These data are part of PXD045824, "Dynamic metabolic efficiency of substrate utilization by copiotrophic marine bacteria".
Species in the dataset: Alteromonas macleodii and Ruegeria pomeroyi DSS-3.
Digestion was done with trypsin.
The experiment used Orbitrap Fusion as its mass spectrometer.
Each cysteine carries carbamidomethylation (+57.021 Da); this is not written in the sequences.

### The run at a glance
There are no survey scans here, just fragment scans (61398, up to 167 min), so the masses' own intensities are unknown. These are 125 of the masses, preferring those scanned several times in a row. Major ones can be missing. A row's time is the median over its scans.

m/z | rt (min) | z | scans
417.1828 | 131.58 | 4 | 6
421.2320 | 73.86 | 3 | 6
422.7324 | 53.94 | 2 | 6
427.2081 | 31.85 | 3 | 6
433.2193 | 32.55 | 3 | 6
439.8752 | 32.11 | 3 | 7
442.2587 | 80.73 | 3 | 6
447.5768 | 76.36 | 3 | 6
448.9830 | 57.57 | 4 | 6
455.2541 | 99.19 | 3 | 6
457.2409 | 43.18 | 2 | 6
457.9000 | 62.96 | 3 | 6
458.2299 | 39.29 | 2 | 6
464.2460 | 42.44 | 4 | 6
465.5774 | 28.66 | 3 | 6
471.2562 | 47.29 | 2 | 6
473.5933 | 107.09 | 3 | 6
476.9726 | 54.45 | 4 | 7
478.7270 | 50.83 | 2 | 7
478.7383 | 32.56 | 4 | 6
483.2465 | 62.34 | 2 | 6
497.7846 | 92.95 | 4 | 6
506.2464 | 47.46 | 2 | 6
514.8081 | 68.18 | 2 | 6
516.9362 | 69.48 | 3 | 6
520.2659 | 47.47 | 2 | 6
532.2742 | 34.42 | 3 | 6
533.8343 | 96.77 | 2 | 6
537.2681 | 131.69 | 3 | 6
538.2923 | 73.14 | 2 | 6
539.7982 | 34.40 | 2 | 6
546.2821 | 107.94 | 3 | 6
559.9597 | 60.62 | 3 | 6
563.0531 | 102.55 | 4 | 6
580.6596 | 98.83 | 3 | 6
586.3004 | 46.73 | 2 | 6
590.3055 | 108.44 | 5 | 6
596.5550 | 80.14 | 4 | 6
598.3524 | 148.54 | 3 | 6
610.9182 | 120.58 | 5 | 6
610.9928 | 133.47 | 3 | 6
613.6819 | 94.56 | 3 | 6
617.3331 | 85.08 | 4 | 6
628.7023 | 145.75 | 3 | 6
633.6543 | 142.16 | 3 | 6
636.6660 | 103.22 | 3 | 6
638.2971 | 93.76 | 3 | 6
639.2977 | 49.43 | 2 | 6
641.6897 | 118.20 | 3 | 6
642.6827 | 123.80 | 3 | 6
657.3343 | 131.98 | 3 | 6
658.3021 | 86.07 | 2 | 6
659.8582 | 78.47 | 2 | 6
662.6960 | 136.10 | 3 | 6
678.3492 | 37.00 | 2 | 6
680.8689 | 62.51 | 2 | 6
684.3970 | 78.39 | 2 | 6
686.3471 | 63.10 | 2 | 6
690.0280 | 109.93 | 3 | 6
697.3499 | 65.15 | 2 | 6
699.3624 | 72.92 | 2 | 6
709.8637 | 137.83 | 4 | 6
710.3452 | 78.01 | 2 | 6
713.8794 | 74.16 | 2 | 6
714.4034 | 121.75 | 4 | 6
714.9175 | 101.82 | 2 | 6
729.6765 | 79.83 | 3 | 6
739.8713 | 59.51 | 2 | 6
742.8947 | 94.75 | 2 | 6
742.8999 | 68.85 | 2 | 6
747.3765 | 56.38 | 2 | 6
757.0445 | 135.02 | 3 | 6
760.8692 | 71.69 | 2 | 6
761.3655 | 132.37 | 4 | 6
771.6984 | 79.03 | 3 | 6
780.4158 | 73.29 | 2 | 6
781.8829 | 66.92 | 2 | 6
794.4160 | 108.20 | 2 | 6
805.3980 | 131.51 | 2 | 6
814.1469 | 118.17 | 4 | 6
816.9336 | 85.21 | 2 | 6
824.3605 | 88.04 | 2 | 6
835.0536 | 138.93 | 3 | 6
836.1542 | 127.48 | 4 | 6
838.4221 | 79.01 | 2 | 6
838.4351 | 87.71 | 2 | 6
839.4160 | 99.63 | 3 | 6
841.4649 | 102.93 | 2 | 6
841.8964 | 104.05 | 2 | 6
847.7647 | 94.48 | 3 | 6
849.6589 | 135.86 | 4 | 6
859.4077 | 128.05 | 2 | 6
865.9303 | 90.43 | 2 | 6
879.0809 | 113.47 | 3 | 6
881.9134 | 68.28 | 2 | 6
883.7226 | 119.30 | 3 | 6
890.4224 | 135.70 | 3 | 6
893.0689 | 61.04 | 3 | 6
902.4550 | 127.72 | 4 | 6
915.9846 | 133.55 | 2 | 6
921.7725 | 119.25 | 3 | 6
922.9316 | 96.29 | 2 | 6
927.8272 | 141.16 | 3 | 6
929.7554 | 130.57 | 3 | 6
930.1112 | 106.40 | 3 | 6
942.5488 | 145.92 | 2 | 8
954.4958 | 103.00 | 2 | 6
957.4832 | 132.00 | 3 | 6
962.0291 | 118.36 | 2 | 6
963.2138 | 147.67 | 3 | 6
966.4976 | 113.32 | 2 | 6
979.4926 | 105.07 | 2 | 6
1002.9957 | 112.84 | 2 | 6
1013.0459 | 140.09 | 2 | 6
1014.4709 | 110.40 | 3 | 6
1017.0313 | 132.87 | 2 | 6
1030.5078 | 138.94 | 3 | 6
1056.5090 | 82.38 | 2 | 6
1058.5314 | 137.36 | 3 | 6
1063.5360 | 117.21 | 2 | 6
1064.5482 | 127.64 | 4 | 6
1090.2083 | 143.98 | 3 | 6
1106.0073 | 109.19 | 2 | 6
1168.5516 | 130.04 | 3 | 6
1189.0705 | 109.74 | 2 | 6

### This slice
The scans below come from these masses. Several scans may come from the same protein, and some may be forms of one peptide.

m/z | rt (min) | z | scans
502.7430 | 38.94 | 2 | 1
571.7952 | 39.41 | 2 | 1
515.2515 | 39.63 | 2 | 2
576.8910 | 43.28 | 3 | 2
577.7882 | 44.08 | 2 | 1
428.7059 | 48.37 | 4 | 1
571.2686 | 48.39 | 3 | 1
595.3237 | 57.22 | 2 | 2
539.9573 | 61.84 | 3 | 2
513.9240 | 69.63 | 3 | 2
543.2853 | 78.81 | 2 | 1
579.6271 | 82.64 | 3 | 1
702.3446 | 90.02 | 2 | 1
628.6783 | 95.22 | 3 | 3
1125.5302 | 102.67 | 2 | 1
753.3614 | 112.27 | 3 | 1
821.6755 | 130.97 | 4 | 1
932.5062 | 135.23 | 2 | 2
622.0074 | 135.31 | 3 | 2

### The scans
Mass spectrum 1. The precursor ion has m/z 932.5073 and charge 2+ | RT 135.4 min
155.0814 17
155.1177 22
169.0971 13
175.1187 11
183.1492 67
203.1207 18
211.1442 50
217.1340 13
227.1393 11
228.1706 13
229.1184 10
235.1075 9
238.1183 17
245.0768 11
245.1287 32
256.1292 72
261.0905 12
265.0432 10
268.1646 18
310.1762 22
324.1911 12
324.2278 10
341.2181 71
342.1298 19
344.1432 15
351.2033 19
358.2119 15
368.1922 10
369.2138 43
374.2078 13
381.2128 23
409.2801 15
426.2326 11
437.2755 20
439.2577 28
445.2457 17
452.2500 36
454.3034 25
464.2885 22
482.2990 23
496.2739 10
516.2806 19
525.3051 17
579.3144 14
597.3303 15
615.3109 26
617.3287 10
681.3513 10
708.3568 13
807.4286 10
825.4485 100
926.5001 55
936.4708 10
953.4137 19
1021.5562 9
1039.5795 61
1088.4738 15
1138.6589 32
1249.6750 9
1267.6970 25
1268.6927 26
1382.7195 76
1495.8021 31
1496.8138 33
Peptide matches:
- TGPLLDEVLTPLYAAYK (0.99)
Explained peaks:
- internal GP, 155.0814
- internal PL-CO, 183.1492
- internal PL, 211.1442
- internal LD, 229.1184
- internal YA, 235.1075
- b3-H2O, 238.1183
- internal DE, 245.0768
- b3, 256.1292
- internal GPL, 268.1646
- y2, 310.1762
- internal PLL, 324.2278
- a4, 341.2181
- internal DEV, 344.1432
- b4-H2O, 351.2033
- b4, 369.2138
- internal PLY, 374.2078
- y3, 381.2128
- internal PLLD, 439.2577
- internal PLYA, 445.2457
- y4, 452.2500
- a5, 454.3034
- b5-H2O, 464.2885
- b5, 482.2990
- internal PLYAA, 516.2806
- b6-H2O, 579.3144
- b6, 597.3303
- y5, 615.3109
- b7-H2O, 708.3568
- b8-H2O, 807.4286
- b8, 825.4485
- y8, 926.5001
- b10-H2O, 1021.5562
- b10, 1039.5795
- y10, 1138.6589
- y11-H2O, 1249.6750
- y11, 1267.6970
- y11 13C, 1268.6927
- y12, 1382.7195
- y13, 1495.8021
- y13 13C, 1496.8138

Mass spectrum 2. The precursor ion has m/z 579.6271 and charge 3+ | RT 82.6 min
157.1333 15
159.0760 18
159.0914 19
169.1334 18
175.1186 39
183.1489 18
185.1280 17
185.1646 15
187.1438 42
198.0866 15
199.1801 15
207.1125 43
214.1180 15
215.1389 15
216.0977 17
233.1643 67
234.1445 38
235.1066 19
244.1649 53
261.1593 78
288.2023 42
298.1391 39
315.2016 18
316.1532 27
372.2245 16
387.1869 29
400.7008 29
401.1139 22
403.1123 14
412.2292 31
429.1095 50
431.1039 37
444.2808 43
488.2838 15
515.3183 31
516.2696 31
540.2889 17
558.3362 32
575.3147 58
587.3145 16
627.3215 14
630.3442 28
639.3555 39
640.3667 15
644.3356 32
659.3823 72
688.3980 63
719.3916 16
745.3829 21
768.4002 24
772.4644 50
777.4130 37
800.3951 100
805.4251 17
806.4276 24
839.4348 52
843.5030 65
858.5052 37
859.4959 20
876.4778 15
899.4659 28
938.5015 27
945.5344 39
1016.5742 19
Peptide matches:
- AGQNEWLVAEGAVHGAK (0.90)
Explained peaks:
- imm W, 159.0914
- y4, 412.2292
- y7, 639.3555
- y8, 768.4002
- y9, 839.4348
- y10, 938.5015
Probable co-eluting peptide: AAASGLLSAEIR (2+, m/z 579.83): y1 175.1186, b3 214.1180, y2 288.2023, y4 488.2838, y5 575.3147, y6 688.3980, y8 858.5052, y9 945.5344, y10 1016.5742

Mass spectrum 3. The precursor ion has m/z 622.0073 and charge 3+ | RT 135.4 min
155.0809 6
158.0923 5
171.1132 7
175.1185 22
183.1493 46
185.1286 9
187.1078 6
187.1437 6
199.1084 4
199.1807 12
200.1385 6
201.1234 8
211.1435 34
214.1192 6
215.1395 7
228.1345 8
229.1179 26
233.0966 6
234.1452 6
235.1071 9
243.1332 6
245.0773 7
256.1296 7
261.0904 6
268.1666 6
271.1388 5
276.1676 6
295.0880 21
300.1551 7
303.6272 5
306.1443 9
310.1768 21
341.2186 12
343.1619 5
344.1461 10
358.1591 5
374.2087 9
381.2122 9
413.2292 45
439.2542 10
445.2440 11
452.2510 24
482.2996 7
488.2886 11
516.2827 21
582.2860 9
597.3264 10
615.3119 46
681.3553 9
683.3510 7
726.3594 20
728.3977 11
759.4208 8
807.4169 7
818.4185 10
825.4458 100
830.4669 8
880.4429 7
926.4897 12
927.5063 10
Same neutral mass as scan 1, in a different charge state and at about the same time. Recurring here: scan 1's b5, b6, b8, y2, y3, y4, y5 and y8.
Peptide matches:
- TGPLLDEVLTPLYAAYK (0.99)
Explained peaks:
- internal GP, 155.0809
- internal TP-CO, 171.1132
- internal PL-CO, 183.1493
- internal LT-CO, 187.1437
- internal TP, 199.1084
- internal LD-CO, 201.1234
- internal PL, 211.1435
- internal LT, 215.1395
- a3, 228.1345
- internal LD, 229.1179
- internal YA, 235.1071
- internal DE, 245.0773
- b3, 256.1296
- internal GPL, 268.1666
- internal YAA, 306.1443
- y2, 310.1768
- internal DEV, 344.1461
- internal LDE, 358.1591
- internal PLY, 374.2087
- y3, 381.2122
- y7^2+, 413.2292
- internal PLLD, 439.2542
- internal PLYA, 445.2440
- y4, 452.2510
- b5, 482.2996
- internal PLYAA, 516.2827
- b6, 597.3264
- y5, 615.3119
- y12-NH3^2+, 683.3510
- b7, 726.3594
- y6, 728.3977
- b8-H2O, 807.4169
- b8, 825.4458
- y8, 926.4897

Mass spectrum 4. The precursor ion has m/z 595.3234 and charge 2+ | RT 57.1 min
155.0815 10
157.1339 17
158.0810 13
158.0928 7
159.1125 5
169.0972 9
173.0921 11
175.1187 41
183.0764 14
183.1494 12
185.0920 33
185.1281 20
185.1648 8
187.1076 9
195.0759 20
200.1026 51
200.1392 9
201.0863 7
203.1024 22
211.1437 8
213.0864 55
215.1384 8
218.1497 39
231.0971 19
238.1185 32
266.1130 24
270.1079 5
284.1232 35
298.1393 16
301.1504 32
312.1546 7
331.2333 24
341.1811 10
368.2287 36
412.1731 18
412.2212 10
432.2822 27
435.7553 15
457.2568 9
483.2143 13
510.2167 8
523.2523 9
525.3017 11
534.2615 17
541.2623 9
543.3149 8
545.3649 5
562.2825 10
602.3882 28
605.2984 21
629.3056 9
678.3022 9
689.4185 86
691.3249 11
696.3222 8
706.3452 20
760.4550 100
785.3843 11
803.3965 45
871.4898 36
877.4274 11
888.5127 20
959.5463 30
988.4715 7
Peptide matches:
- ETAQASGLTLAK (0.99)
Explained peaks:
- internal TA-H2O, 155.0815
- internal LA-CO, 157.1339
- internal TA, 173.0921
- internal LA, 185.1281
- internal AQ, 200.1026
- y2-H2O, 200.1392
- a2, 203.1024
- b2-H2O, 213.0864
- internal LT, 215.1384
- y2, 218.1497
- b2, 231.0971
- b3-H2O, 284.1232
- internal TAQ, 301.1504
- y3, 331.2333
- y4, 432.2822
- y9-H2O^2+, 435.7553
- b5-H2O, 483.2143
- y5, 545.3649
- y6, 602.3882
- y7, 689.4185
- y8, 760.4550
- y9-NH3, 871.4898
- y9, 888.5127
- y10, 959.5463

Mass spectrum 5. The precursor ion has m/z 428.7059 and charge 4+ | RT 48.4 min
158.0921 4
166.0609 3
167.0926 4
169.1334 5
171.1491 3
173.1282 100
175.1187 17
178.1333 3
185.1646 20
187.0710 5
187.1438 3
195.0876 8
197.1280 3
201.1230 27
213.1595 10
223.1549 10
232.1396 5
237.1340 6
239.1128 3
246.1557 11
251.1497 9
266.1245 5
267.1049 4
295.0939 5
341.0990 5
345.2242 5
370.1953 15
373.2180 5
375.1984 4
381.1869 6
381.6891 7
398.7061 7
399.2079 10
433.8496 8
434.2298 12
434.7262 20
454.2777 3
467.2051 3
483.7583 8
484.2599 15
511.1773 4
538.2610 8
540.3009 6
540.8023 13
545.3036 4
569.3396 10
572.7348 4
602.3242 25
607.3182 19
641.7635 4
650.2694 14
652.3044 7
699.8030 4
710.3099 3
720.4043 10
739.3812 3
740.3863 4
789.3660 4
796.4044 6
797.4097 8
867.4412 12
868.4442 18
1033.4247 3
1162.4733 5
Peptide matches:
- LTVVHEEDHNYEAR (0.99)
Explained peaks:
- y1-NH3, 158.0921
- y1, 175.1187
- a2, 187.1438
- b2-H2O, 197.1280
- y2, 246.1557
- y3, 375.1984
- y10^3+, 433.8496
- y4, 538.2610
- y9-H2O^2+, 572.7348
- y10-NH3^2+, 641.7635
- y10^2+, 650.2694
- y5, 652.3044
- y11^2+, 699.8030
- y6, 789.3660
- y8, 1033.4247
- y9, 1162.4733
Probable co-eluting peptide: TVIVAGHGAEAVR (3+, m/z 427.24): b2 201.1230, y3 345.2242, y5 545.3036, y6 602.3242, y7 739.3812, y8 796.4044, y9 867.4412

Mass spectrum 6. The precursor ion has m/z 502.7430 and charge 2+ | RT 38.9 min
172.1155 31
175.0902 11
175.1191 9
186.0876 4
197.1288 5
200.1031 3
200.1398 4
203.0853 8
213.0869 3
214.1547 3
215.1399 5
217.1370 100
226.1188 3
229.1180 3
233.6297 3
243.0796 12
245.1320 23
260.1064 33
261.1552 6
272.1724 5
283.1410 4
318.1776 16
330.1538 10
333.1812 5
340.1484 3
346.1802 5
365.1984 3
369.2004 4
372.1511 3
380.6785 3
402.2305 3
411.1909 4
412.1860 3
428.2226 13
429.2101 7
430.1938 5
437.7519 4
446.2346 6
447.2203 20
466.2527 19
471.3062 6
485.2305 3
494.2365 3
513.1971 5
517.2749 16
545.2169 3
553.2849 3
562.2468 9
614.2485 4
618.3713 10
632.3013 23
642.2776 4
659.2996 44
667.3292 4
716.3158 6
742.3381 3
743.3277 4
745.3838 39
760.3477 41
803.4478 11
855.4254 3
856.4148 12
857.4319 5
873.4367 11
Peptide matches:
- MQIDAQGNK (0.99)
Explained peaks:
- b2-NH3, 243.0796
- b2, 260.1064
- y2, 261.1552
- y3, 318.1776
- internal DAQG, 372.1511
- y8-H2O^2+, 428.2226
- y4-NH3, 429.2101
- y4, 446.2346
- parent-NH3^2+, 494.2365
- y5, 517.2749
- y6, 632.3013
- y7, 745.3838
- y8-H2O, 855.4254
- y8-NH3, 856.4148
- y8, 873.4367
Probable co-eluting peptide: NLHESLM(+15.99)NSPGHR (3+, m/z 503.24): y1 175.1191, y3 369.2004, y4 466.2527, y5 553.2849, y6 667.3292

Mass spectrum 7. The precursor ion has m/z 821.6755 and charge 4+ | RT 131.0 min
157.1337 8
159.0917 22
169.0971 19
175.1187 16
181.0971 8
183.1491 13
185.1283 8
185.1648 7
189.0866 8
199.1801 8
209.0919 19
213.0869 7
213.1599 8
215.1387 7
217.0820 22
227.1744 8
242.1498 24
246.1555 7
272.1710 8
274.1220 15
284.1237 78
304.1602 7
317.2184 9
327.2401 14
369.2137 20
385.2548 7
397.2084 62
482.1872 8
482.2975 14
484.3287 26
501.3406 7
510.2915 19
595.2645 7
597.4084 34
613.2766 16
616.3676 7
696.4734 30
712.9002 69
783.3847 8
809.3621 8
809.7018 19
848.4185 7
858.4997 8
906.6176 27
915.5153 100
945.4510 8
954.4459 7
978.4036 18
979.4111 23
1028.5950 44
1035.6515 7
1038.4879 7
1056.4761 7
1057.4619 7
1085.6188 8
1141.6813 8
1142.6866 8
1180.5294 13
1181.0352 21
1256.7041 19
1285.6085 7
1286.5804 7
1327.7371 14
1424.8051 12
Peptide matches:
- EPDENGDLFARPLEWHGEGVEPIVLVLPR (0.90)
Explained peaks:
- imm W, 159.0917
- y1, 175.1187
- b2-H2O, 209.0919
- y2, 272.1710
- y3, 385.2548
- y4, 484.3287
- y5, 597.4084
- y6, 696.4734
- y8, 906.6176
- y9, 1035.6515
- b21-H2O^2+, 1180.5294
- b21-NH3^2+, 1181.0352
- b23-H2O^2+, 1285.6085
Probable co-eluting peptide: SEPADLIGEIDALGIK (2+, m/z 820.94): b2 217.0820, y3 317.2184, y5 501.3406, y6 616.3676, b8 783.3847, y9 915.5153, y10 1028.5950, y11 1141.6813, y12 1256.7041, y13 1327.7371, y14 1424.8051

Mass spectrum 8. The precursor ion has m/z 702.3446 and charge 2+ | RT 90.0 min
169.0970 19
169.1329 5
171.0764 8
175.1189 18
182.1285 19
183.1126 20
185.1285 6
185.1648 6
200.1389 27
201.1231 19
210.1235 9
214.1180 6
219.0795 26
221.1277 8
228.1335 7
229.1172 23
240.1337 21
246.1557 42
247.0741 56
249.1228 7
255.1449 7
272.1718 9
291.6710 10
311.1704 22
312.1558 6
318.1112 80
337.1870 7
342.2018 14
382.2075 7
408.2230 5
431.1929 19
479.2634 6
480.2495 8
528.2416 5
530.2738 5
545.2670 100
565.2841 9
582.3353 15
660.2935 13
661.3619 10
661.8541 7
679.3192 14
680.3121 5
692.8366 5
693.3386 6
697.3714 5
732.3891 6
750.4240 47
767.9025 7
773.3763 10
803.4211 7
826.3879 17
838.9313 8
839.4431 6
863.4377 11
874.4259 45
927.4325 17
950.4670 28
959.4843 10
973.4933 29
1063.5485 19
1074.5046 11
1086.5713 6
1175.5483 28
Peptide matches:
- DMALVTIDPSDAR (0.99)
Explained peaks:
- y1, 175.1189
- internal VT-H2O, 183.1126
- internal AL, 185.1285
- internal VT, 201.1231
- a2, 219.0795
- internal ID, 229.1172
- y2, 246.1557
- b2, 247.0741
- b3, 318.1112
- b4, 431.1929
- y5-NH3, 528.2416
- y5, 545.2670
- y6, 660.2935
- parent-H2O^2+, 693.3386
- y7, 773.3763
- y8, 874.4259
- y9, 973.4933
- y10, 1086.5713

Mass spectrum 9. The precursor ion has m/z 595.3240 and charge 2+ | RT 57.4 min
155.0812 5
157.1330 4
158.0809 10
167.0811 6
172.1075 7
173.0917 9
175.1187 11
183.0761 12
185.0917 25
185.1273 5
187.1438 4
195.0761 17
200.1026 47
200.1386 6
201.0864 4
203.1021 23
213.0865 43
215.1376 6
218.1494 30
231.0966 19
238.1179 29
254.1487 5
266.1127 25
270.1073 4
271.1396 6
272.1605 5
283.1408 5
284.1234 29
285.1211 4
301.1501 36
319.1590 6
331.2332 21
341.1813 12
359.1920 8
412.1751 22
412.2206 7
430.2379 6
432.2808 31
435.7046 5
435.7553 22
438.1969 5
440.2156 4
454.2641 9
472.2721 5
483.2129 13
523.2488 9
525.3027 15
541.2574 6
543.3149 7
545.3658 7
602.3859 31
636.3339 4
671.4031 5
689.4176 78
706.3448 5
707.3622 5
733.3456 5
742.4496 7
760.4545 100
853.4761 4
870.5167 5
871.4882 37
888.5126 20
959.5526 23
Same precursor as scan 4 and at about the same time. Recurring here: that scan's y3, y4, y5, y6, y7, y8, y9 and y10.
Peptide matches:
- ETAQASGLTLAK (0.99)
Explained peaks:
- internal TA-H2O, 155.0812
- internal LA-CO, 157.1330
- internal AQ-CO, 172.1075
- internal TA, 173.0917
- internal LA, 185.1273
- internal LT-CO, 187.1438
- internal AQ, 200.1026
- y2-H2O, 200.1386
- a2, 203.1021
- b2-H2O, 213.0865
- internal LT, 215.1376
- y2, 218.1494
- b2, 231.0966
- internal GLT-H2O, 254.1487
- internal AQA, 271.1396
- internal GLT, 272.1605
- internal TAQ-H2O, 283.1408
- b3-H2O, 284.1234
- internal TAQ, 301.1501
- y3, 331.2332
- internal SGLT, 359.1920
- y4, 432.2808
- y9-H2O^2+, 435.7553
- y5, 545.3658
- y6, 602.3859
- y7-H2O, 671.4031
- y7, 689.4176
- y8-H2O, 742.4496
- y8, 760.4545
- y9-NH3, 871.4882
- y9, 888.5126
- y10, 959.5526

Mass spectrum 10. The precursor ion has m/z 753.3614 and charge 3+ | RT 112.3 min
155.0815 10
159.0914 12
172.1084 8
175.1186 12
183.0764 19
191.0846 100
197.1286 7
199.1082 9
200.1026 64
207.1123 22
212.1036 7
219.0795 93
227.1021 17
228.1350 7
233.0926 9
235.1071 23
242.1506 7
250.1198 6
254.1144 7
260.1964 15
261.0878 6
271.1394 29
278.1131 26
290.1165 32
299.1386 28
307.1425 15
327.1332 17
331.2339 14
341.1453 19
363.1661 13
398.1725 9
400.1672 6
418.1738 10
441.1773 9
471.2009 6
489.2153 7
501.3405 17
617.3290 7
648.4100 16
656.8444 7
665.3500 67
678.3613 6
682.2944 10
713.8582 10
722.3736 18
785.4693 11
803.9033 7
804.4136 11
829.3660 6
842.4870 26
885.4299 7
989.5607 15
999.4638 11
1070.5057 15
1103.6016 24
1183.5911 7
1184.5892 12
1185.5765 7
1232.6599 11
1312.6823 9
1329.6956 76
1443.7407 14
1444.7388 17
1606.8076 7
Peptide matches:
- SMAQAYYNPENFGHFGLALK (0.99)
Explained peaks:
- internal AQ-CO, 172.1084
- a2, 191.0846
- internal PE-CO, 199.1082
- internal AQ, 200.1026
- internal AY-CO, 207.1123
- internal NP, 212.1036
- b2, 219.0795
- internal PE, 227.1021
- internal AY, 235.1071
- internal GLA, 242.1506
- internal YN-CO, 250.1198
- y2, 260.1964
- internal AQA, 271.1394
- internal YN, 278.1131
- b3, 290.1165
- internal YY-CO, 299.1386
- internal YY, 327.1332
- y3, 331.2339
- internal NPE, 341.1453
- internal QAY, 363.1661
- internal AYY, 398.1725
- b4-H2O, 400.1672
- b4, 418.1738
- internal YYN, 441.1773
- b5-H2O, 471.2009
- b5, 489.2153
- y5, 501.3405
- y6, 648.4100
- y12-NH3^2+, 656.8444
- y12^2+, 665.3500
- internal PENFGH, 682.2944
- y13-NH3^2+, 713.8582
- y13^2+, 722.3736
- y7, 785.4693
- y14^2+, 803.9033
- y8, 842.4870
- y15^2+, 885.4299
- y9, 989.5607
- y10, 1103.6016
- y11, 1232.6599
- y12-NH3, 1312.6823
- y12, 1329.6956
- y13, 1443.7407
- y13 13C, 1444.7388
- y14, 1606.8076

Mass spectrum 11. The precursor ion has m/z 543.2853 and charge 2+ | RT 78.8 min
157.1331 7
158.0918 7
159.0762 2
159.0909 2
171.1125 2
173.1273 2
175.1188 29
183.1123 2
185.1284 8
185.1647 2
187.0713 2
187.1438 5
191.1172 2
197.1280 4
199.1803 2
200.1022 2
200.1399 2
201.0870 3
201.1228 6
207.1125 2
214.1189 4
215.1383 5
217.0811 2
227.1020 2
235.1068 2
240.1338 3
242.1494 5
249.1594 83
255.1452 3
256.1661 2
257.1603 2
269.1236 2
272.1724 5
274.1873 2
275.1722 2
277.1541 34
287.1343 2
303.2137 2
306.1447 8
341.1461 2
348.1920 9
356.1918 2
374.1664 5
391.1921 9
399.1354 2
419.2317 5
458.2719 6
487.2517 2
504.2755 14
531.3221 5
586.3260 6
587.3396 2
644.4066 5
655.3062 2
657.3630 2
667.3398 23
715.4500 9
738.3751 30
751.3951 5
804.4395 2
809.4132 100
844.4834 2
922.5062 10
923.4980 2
Peptide matches:
- YLAAYLSER (0.99)
Explained peaks:
- internal LA-CO, 157.1331
- y1-NH3, 158.0918
- internal LS-CO, 173.1273
- y1, 175.1188
- internal LS-H2O, 183.1123
- internal LA, 185.1284
- internal LS, 201.1228
- internal AY-CO, 207.1125
- internal SE, 217.0811
- internal AY, 235.1068
- a2, 249.1594
- internal LAA, 256.1661
- b2, 277.1541
- y2-NH3, 287.1343
- internal AAY, 306.1447
- b3, 348.1920
- y3-NH3, 374.1664
- y3, 391.1921
- b4, 419.2317
- y4-NH3, 487.2517
- y4, 504.2755
- y5, 667.3398
- y6, 738.3751
- y7, 809.4132
- y8, 922.5062

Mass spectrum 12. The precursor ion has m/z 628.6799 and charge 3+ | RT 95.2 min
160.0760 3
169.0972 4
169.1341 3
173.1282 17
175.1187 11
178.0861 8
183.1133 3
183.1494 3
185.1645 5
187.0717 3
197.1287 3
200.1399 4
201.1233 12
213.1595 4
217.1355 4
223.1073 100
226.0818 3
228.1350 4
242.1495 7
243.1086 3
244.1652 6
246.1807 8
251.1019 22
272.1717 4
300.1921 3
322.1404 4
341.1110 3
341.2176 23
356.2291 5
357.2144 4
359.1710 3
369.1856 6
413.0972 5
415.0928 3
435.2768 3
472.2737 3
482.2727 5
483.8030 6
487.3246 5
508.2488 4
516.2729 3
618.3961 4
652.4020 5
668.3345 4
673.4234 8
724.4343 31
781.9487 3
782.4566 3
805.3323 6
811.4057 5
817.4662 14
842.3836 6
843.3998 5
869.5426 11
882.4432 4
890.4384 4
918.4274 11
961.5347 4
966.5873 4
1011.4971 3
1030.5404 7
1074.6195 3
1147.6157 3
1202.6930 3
Peptide matches:
- SYADPDRLPPVSVLQVK (0.99)
Explained peaks:
- internal PV-CO, 169.1341
- internal VL-CO, 185.1645
- internal AD, 187.0717
- internal PV, 197.1287
- internal QV-CO, 200.1399
- internal VL, 213.1595
- a2, 223.1073
- internal QV, 228.1350
- internal LQ, 242.1495
- y4^2+, 244.1652
- y2, 246.1807
- b2, 251.1019
- internal SVL, 300.1921
- b3, 322.1404
- internal VLQ, 341.2176
- y3-H2O, 356.2291
- y3-NH3, 357.2144
- internal PDR, 369.1856
- y8^2+, 435.2768
- internal PDRL, 482.2727
- y9^2+, 483.8030
- y4, 487.3246
- b9^2+, 508.2488
- y11^2+, 618.3961
- y6, 673.4234
- y13^2+, 724.4343
- y14^2+, 781.9487
- y14^2+ 13C, 782.4566
- b15-NH3^2+, 811.4057
- y15^2+, 817.4662
- y8, 869.5426
- a8, 890.4384
- b8, 918.4274
- y9, 966.5873

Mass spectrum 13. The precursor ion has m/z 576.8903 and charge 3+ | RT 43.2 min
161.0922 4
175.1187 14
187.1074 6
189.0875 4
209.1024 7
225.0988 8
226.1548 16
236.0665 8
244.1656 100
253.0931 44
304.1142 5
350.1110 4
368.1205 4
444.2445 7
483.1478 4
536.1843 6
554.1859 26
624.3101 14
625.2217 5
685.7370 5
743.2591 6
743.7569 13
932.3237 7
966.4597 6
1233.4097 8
Peptide matches:
- DHDDACFAHADDDPK (0.99)
Explained peaks:
- internal AH, 209.1024
- a2, 225.0988
- y2-H2O, 226.1548
- y2, 244.1656
- b2, 253.0931
- b3-H2O, 350.1110
- b3, 368.1205
- b4, 483.1478
- b5, 554.1859
- b12^2+, 685.7370
- b13^2+, 743.2591
- b8, 932.3237

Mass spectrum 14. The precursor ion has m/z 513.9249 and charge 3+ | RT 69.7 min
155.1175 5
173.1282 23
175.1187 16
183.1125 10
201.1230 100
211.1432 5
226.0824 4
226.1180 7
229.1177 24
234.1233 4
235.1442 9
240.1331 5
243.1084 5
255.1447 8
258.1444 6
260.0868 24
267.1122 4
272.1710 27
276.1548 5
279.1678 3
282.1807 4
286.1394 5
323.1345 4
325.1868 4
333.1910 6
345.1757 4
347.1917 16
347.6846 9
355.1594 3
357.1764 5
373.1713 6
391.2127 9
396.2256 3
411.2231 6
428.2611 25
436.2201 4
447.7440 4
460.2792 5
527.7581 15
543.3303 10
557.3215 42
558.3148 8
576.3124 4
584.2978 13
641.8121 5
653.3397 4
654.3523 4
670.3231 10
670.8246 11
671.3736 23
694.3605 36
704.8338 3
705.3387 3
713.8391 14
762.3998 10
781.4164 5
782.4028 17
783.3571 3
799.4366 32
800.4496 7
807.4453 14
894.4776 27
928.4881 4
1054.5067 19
Peptide matches:
- LSGDLCSLHEGVPR (0.99)
Explained peaks:
- a2, 173.1282
- y1, 175.1187
- b2-H2O, 183.1125
- b2, 201.1230
- internal DL, 229.1177
- b3-H2O, 240.1331
- y2-NH3, 255.1447
- b3, 258.1444
- internal SGD, 260.0868
- y2, 272.1710
- internal GDL, 286.1394
- a4, 345.1757
- y6^2+, 347.6846
- b4-H2O, 355.1594
- b4, 373.1713
- y4, 428.2611
- y8^2+, 447.7440
- y9^2+, 527.7581
- y10^2+, 584.2978
- y11^2+, 641.8121
- y12^2+, 670.3231
- y12^2+ 13C, 670.8246
- y6, 694.3605
- y13-H2O^2+, 704.8338
- y13-H2O^2+ 13C, 705.3387
- y13^2+, 713.8391
- y7, 807.4453
- y8, 894.4776
- y9, 1054.5067

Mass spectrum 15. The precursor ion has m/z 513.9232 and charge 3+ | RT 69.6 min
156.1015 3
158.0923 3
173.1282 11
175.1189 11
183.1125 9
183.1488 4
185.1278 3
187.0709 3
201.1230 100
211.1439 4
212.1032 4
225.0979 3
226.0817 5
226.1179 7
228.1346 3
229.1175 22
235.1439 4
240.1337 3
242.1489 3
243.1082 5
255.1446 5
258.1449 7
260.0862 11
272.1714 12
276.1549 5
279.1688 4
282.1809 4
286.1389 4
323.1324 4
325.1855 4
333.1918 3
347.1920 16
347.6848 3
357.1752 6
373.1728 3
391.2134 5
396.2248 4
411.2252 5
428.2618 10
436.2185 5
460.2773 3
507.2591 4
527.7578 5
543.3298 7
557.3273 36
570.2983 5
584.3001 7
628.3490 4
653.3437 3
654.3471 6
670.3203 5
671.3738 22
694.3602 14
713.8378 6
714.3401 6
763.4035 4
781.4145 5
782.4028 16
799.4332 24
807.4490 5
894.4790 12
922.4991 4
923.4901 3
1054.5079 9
The same precursor as scan 14 and at about the same time. Recurring here: scan 14's y6^2+, y7, y8, y9, y9^2+, y10^2+, y12^2+ and y13^2+.
Peptide matches:
- LSGDLCSLHEGVPR (0.99)
Explained peaks:
- y1-NH3, 158.0923
- a2, 173.1282
- y1, 175.1189
- b2-H2O, 183.1125
- internal EG, 187.0709
- b2, 201.1230
- internal DL, 229.1175
- b3-H2O, 240.1337
- y2-NH3, 255.1446
- b3, 258.1449
- internal SGD, 260.0862
- y2, 272.1714
- internal GDL, 286.1389
- y6^2+, 347.6848
- b4, 373.1728
- y4, 428.2618
- y9^2+, 527.7578
- y10^2+, 584.3001
- y12^2+, 670.3203
- y6, 694.3602
- y13^2+, 713.8378
- y13^2+ 13C, 714.3401
- y7, 807.4490
- y8, 894.4790
- y9, 1054.5079

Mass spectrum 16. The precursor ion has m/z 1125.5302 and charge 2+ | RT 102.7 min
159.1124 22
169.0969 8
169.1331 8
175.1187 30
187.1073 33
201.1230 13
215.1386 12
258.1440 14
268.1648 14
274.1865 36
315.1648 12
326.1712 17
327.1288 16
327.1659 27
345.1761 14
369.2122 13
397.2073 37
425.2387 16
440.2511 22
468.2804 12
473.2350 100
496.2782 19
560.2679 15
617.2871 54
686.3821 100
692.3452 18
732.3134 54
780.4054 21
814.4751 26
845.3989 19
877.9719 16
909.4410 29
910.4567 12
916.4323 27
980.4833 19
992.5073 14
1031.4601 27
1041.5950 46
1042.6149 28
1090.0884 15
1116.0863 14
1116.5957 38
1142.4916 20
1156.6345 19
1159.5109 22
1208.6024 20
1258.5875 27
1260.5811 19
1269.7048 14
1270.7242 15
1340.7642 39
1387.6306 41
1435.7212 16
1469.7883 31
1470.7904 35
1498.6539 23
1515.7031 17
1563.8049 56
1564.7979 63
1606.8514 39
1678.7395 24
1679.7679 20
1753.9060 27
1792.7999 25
Peptide matches:
- SVASLNYQEVQDAIDGSPNDK (0.99)
Explained peaks:
- a2, 159.1124
- b2-H2O, 169.0969
- b2, 187.1073
- b3, 258.1440
- internal SLN, 315.1648
- internal PND, 327.1288
- b4-H2O, 327.1659
- b4, 345.1761
- b5-H2O, 440.2511
- y4, 473.2350
- y5, 560.2679
- y6, 617.2871
- y7, 732.3134
- y8, 845.3989
- y9, 916.4323
- y10, 1031.4601
- y11-NH3, 1142.4916
- y11, 1159.5109
- y12, 1258.5875
- y13, 1387.6306
- y14-NH3, 1498.6539
- y15, 1678.7395
- y16, 1792.7999

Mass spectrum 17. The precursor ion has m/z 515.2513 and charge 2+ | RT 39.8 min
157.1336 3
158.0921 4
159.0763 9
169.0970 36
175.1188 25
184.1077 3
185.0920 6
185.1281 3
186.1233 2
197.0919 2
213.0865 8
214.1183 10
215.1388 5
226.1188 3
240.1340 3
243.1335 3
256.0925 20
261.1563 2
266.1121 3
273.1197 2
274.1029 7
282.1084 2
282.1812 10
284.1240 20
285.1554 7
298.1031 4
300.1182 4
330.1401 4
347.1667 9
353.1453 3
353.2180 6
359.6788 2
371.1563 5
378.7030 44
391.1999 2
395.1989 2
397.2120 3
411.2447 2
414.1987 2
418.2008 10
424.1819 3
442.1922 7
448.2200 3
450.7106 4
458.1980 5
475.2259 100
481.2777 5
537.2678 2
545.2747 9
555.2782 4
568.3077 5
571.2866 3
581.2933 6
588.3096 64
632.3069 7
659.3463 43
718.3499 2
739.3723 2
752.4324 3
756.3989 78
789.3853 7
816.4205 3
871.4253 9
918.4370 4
Peptide matches:
- ASDPALGAGDR (0.99)
Explained peaks:
- internal AL-CO, 157.1336
- y1-NH3, 158.0921
- b2, 159.0763
- internal PA, 169.0970
- y1, 175.1188
- internal DP-CO, 185.0920
- internal AL, 185.1281
- internal DP, 213.0865
- b3-H2O, 256.0925
- y2-NH3, 273.1197
- b3, 274.1029
- internal SDP-H2O, 282.1084
- internal PAL, 282.1812
- internal DPA, 284.1240
- internal SDP, 300.1182
- y3-NH3, 330.1401
- y3, 347.1667
- b4-H2O, 353.1453
- b4, 371.1563
- y8^2+, 378.7030
- a5, 414.1987
- y4, 418.2008
- b5-H2O, 424.1819
- b5, 442.1922
- y5-NH3, 458.1980
- y5, 475.2259
- b6-H2O, 537.2678
- b6, 555.2782
- y6-NH3, 571.2866
- y6, 588.3096
- y7, 659.3463
- y8-NH3, 739.3723
- y8, 756.3989
- y9, 871.4253

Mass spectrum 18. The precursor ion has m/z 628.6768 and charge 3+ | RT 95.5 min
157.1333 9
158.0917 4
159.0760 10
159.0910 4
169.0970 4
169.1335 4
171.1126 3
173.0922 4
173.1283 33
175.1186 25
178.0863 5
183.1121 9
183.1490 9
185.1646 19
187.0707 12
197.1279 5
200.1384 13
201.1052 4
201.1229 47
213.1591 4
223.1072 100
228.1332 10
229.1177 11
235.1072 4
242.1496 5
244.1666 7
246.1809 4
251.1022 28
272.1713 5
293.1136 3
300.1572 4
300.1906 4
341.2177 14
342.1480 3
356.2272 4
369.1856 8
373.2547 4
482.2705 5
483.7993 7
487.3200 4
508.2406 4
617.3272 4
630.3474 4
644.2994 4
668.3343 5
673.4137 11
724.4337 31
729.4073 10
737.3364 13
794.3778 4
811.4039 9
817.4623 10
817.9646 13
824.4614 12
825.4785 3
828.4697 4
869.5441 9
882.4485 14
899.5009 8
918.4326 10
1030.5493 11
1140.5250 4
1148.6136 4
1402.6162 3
Same precursor as scan 12 and at about the same time. The peaks in common include that scan's y2, y4, y4^2+, y6, y8, y9^2+, y13^2+ and y15^2+.
Peptide matches:
- SYADPDRLPPVSVLQVK (0.90)
Explained peaks:
- a2, 223.1072
- y4^2+, 244.1666
- y2, 246.1809
- b2, 251.1022
- internal SVL, 300.1906
- internal VLQ, 341.2177
- y3-H2O, 356.2272
- internal PDR, 369.1856
- internal PDRL, 482.2705
- y9^2+, 483.7993
- y4, 487.3200
- b9^2+, 508.2406
- y6, 673.4137
- y13^2+, 724.4337
- b15-NH3^2+, 811.4039
- y15^2+, 817.4623
- y15^2+ 13C, 817.9646
- y8, 869.5441
- b8, 918.4326

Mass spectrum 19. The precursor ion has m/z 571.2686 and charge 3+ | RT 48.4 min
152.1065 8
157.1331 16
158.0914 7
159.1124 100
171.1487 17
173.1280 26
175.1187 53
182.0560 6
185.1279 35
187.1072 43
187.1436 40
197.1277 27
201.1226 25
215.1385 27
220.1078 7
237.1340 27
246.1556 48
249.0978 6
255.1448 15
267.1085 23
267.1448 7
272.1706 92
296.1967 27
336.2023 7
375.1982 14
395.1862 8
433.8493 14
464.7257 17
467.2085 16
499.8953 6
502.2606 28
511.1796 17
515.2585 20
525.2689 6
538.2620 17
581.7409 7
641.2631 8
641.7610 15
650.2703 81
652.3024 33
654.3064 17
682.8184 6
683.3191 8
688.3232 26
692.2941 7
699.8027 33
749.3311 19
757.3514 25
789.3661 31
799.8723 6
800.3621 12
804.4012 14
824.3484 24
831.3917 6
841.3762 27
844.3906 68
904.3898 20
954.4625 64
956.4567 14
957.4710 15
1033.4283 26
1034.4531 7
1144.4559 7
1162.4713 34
Same neutral mass as scan 5, in a different charge state and at about the same time. Recurring here: scan 5's y3, y4, y5, y6, y8, y9, y10^2+ and y11^2+.
Peptide matches:
- LTVVHEEDHNYEAR (0.90)
Explained peaks:
- y1-NH3, 158.0914
- y1, 175.1187
- a2, 187.1436
- b2-H2O, 197.1277
- b2, 215.1385
- y2, 246.1556
- b3-H2O, 296.1967
- internal VVH, 336.2023
- y3, 375.1982
- y6^2+, 395.1862
- y12^3+, 499.8953
- internal HEED, 511.1796
- y4, 538.2620
- y9^2+, 581.7409
- y10-H2O^2+, 641.2631
- y10-NH3^2+, 641.7610
- y10^2+, 650.2703
- y5, 652.3024
- y11^2+, 699.8027
- y12^2+, 749.3311
- y6, 789.3661
- y7, 904.3898
- y8, 1033.4283
- y9-H2O, 1144.4559
- y9, 1162.4713

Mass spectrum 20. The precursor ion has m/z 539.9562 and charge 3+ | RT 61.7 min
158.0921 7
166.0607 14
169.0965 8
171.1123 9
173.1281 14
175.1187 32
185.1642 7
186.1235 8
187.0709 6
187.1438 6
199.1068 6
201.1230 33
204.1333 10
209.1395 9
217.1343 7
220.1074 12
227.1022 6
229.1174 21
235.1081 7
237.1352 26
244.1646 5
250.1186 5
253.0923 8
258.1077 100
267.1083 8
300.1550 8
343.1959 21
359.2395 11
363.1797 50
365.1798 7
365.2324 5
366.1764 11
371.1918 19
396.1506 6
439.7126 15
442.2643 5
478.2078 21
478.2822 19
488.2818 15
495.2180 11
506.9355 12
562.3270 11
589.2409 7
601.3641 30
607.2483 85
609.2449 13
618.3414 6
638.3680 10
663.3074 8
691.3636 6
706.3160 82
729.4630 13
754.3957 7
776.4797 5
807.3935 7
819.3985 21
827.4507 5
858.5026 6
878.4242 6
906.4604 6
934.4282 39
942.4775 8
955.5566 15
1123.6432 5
Peptide matches:
- VHEEPAPEKLEALR (0.99)
Explained peaks:
- y1-NH3, 158.0921
- y1, 175.1187
- a2, 209.1395
- b2, 237.1352
- y3, 359.2395
- y6^2+, 365.2324
- b3, 366.1764
- internal HEE, 396.1506
- internal KLEA, 442.2643
- y8^2+, 478.2822
- y4, 488.2818
- b4, 495.2180
- y13^3+, 506.9355
- y10^2+, 562.3270
- y5, 601.3641
- b6, 663.3074
- y12^2+, 691.3636
- y6, 729.4630
- y7, 858.5026
- y8, 955.5566
- y10, 1123.6432
Probable co-eluting peptide: AADLVEDGMR (2+, m/z 538.75): b3 258.1077, y3 363.1797, b4 371.1918, y4 478.2078, y5 607.2483, y6 706.3160, y7 819.3985, y8 934.4282

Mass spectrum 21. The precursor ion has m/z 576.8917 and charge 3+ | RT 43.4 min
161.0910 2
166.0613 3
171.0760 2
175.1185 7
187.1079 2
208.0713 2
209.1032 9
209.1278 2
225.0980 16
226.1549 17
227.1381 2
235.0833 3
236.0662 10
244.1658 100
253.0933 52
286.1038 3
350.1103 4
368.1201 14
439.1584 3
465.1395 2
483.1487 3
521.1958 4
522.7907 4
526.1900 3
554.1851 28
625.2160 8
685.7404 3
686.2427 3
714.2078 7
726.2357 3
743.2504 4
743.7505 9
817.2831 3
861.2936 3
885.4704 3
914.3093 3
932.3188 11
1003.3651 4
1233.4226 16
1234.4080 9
The same precursor as scan 13 and at about the same time. The peaks in common include that scan's b2, b3, b4, b5, b8, b12^2+, b13^2+ and y2.
Peptide matches:
- DHDDACFAHADDDPK (0.99)
Explained peaks:
- internal AH, 209.1032
- a2, 225.0980
- y2-H2O, 226.1549
- y2-NH3, 227.1381
- b2-H2O, 235.0833
- y2, 244.1658
- b2, 253.0933
- b3-H2O, 350.1103
- b3, 368.1201
- internal HDDA, 439.1584
- b4-H2O, 465.1395
- b4, 483.1487
- b9-H2O^2+, 526.1900
- b5, 554.1851
- b12^2+, 685.7404
- b12^2+ 13C, 686.2427
- b6, 714.2078
- b13^2+, 743.2504
- b7, 861.2936
- b8-H2O, 914.3093
- b8, 932.3188

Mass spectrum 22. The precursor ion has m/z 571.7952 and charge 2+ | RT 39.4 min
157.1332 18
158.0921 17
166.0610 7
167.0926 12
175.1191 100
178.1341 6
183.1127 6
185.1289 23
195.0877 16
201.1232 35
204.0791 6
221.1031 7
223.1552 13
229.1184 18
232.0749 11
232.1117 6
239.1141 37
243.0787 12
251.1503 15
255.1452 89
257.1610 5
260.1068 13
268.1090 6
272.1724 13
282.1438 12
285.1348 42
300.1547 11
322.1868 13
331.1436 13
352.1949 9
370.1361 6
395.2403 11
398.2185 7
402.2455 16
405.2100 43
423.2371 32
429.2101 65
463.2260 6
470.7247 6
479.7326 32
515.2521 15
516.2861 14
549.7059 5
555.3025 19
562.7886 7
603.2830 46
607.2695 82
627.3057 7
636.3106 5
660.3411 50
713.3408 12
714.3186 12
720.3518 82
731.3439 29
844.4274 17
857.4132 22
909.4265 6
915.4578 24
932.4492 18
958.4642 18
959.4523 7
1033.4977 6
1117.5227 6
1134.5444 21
Peptide matches:
- IATHISDTER (0.99)
Explained peaks:
- a2, 157.1332
- y1-NH3, 158.0921
- y1, 175.1191
- internal IS-H2O, 183.1127
- b2, 185.1289
- internal IS, 201.1232
- internal TH-H2O, 221.1031
- internal HI-CO, 223.1552
- internal TH, 239.1141
- internal HI, 251.1503
- a4, 395.2403
- y3, 405.2100
- b4, 423.2371
- y7^2+, 429.2101
- y8-H2O^2+, 470.7247
- y8^2+, 479.7326
- y9^2+, 515.2521
- parent-H2O^2+, 562.7886
- y5, 607.2695
- y6, 720.3518
- y7, 857.4132
- y8, 958.4642
Probable co-eluting peptide: VCAIHTTGSQSGNGAVR (3+, m/z 572.28): b2 260.1068, b3 331.1436, y4 402.2455, y5 516.2861, y7 660.3411, y11 1033.4977, y12 1134.5444

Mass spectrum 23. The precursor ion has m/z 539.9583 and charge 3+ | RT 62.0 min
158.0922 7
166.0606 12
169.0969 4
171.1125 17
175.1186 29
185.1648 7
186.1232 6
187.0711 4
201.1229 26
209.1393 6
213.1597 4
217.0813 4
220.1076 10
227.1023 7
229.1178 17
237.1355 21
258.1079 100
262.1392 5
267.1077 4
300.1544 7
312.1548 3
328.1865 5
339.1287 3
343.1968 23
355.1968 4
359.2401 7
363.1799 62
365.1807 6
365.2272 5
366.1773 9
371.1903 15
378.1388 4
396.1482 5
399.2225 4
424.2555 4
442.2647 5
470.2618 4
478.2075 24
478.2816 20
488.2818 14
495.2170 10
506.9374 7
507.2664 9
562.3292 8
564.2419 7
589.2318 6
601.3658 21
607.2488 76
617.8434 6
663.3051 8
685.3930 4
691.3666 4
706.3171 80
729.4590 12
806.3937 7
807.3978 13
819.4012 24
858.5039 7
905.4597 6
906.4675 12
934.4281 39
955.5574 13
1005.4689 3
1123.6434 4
Same precursor as scan 20 and at about the same time. The peaks in common include scan 20's y6, y7, y8, y8^2+, y10, y10^2+, y12^2+ and y13^3+.
Peptide matches:
- VHEEPAPEKLEALR (0.99)
Explained peaks:
- y1-NH3, 158.0922
- y1, 175.1186
- a2, 209.1393
- b2, 237.1355
- internal PEK, 355.1968
- y3, 359.2401
- b3, 366.1773
- internal HEE-H2O, 378.1388
- internal HEE, 396.1482
- internal KLEA, 442.2647
- y8^2+, 478.2816
- y4, 488.2818
- b4, 495.2170
- y13^3+, 506.9374
- y10^2+, 562.3292
- y5, 601.3658
- y11-H2O^2+, 617.8434
- b6, 663.3051
- y12^2+, 691.3666
- y6, 729.4590
- y7, 858.5039
- y8, 955.5574
- y10, 1123.6434
Probable co-eluting peptide: AADLVEDGMR (2+, m/z 538.75): b3 258.1079, y3 363.1799, b4 371.1903, b5 470.2618, y4 478.2075, y5 607.2488, y6 706.3171, y7 819.4012, y8 934.4281, y9 1005.4689

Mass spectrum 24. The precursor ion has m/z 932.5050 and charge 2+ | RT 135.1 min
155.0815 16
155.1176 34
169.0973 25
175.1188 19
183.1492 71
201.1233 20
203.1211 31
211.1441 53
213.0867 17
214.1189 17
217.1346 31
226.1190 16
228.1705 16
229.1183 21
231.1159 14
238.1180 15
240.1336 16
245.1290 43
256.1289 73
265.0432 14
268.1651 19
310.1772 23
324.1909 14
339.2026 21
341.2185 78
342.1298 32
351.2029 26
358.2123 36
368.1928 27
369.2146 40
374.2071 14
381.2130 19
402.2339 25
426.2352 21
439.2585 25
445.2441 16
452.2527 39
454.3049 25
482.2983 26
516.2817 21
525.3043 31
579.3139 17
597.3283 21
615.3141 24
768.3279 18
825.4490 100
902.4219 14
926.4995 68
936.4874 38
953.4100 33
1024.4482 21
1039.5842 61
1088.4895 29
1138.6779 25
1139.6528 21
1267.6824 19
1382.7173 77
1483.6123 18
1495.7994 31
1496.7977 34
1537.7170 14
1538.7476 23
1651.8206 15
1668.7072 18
Same precursor as scan 1 and at about the same time. Shared peaks include scan 1's y2, y3, y4, y5, y8, y11, y12 and y13.
Peptide matches:
- TGPLLDEVLTPLYAAYK (0.99)
Explained peaks:
- b3-H2O, 238.1180
- b3, 256.1289
- internal GPL, 268.1651
- y2, 310.1772
- a4, 341.2185
- b4-H2O, 351.2029
- b4, 369.2146
- internal PLY, 374.2071
- y3, 381.2130
- internal PLLD, 439.2585
- internal PLYA, 445.2441
- y4, 452.2527
- a5, 454.3049
- b5, 482.2983
- internal PLYAA, 516.2817
- b6-H2O, 579.3139
- b6, 597.3283
- y5, 615.3141
- b8, 825.4490
- y8, 926.4995
- b10, 1039.5842
- y11, 1267.6824
- y12, 1382.7173
- y13, 1495.7994
- y13 13C, 1496.7977

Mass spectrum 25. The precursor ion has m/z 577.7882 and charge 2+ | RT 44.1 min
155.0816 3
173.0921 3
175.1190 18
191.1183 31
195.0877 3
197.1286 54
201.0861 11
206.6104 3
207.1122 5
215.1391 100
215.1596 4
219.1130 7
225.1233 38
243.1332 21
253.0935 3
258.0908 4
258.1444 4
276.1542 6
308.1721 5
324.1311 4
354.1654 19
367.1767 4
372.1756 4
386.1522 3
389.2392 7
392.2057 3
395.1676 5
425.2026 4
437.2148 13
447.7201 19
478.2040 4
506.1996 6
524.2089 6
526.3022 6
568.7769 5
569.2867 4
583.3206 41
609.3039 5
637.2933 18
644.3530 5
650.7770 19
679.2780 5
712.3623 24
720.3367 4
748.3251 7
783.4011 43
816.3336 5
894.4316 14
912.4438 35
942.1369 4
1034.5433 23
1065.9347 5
Peptide matches:
- ELEAEGHLEK (0.99)
Explained peaks:
- internal EA-CO, 173.0921
- internal GH, 195.0877
- internal EA, 201.0861
- a2, 215.1391
- b2-H2O, 225.1233
- b2, 243.1332
- y2-H2O, 258.1444
- y2, 276.1542
- internal GHL, 308.1721
- internal EGH, 324.1311
- b3-H2O, 354.1654
- b3, 372.1756
- y3, 389.2392
- y7^2+, 392.2057
- internal AEGH, 395.1676
- b4-H2O, 425.2026
- internal EGHL, 437.2148
- y8-H2O^2+, 447.7201
- y4, 526.3022
- parent-H2O^2+, 568.7769
- y5, 583.3206
- y6, 712.3623
- b7-H2O, 748.3251
- y7, 783.4011
- y8-H2O, 894.4316
- y8, 912.4438

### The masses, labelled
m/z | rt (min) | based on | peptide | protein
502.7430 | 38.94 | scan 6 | MQIDAQGNK | rnr
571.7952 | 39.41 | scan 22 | IATHISDTER | rnr
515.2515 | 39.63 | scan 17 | ASDPALGAGDR | rnr
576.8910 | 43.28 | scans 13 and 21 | DHDDACFAHADDDPK | rnr
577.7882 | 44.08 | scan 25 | ELEAEGHLEK | rnr
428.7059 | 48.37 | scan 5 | LTVVHEEDHNYEAR | rnr
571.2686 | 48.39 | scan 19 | LTVVHEEDHNYEAR | rnr
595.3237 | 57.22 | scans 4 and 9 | ETAQASGLTLAK | rnr
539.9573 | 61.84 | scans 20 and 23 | VHEEPAPEKLEALR | rnr
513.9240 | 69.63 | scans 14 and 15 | LSGDLCSLHEGVPR | rnr
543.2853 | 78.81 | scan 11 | YLAAYLSER | rnr
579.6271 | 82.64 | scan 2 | AGQNEWLVAEGAVHGAK | rnr
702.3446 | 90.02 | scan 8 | DMALVTIDPSDAR | rnr
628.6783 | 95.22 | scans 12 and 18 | SYADPDRLPPVSVLQVK | rnr
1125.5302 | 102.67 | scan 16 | SVASLNYQEVQDAIDGSPNDK | rnr
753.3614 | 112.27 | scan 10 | SMAQAYYNPENFGHFGLALK | rnr
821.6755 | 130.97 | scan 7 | EPDENGDLFARPLEWHGEGVEPIVLVLPR | rnr
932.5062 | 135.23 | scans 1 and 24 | TGPLLDEVLTPLYAAYK | rnr
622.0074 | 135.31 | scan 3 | TGPLLDEVLTPLYAAYK | rnr

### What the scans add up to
- Scans 1, 2, 3, 4, 5, 6, 7, 8, 9, 10, 11, 12, 13, 14, 15, 16, 17, 18, 19, 20, 21, 22, 23, 24 and 25: 17 peptides of Ribonuclease R (rnr, Q5LN82). These scans cover residues 46-55, 59-115, 120-133, 164-180, 254-281, 330-343, 350-358, 370-407, 477-502, 534-553, 596-605 and 618-626 of its 752 residues.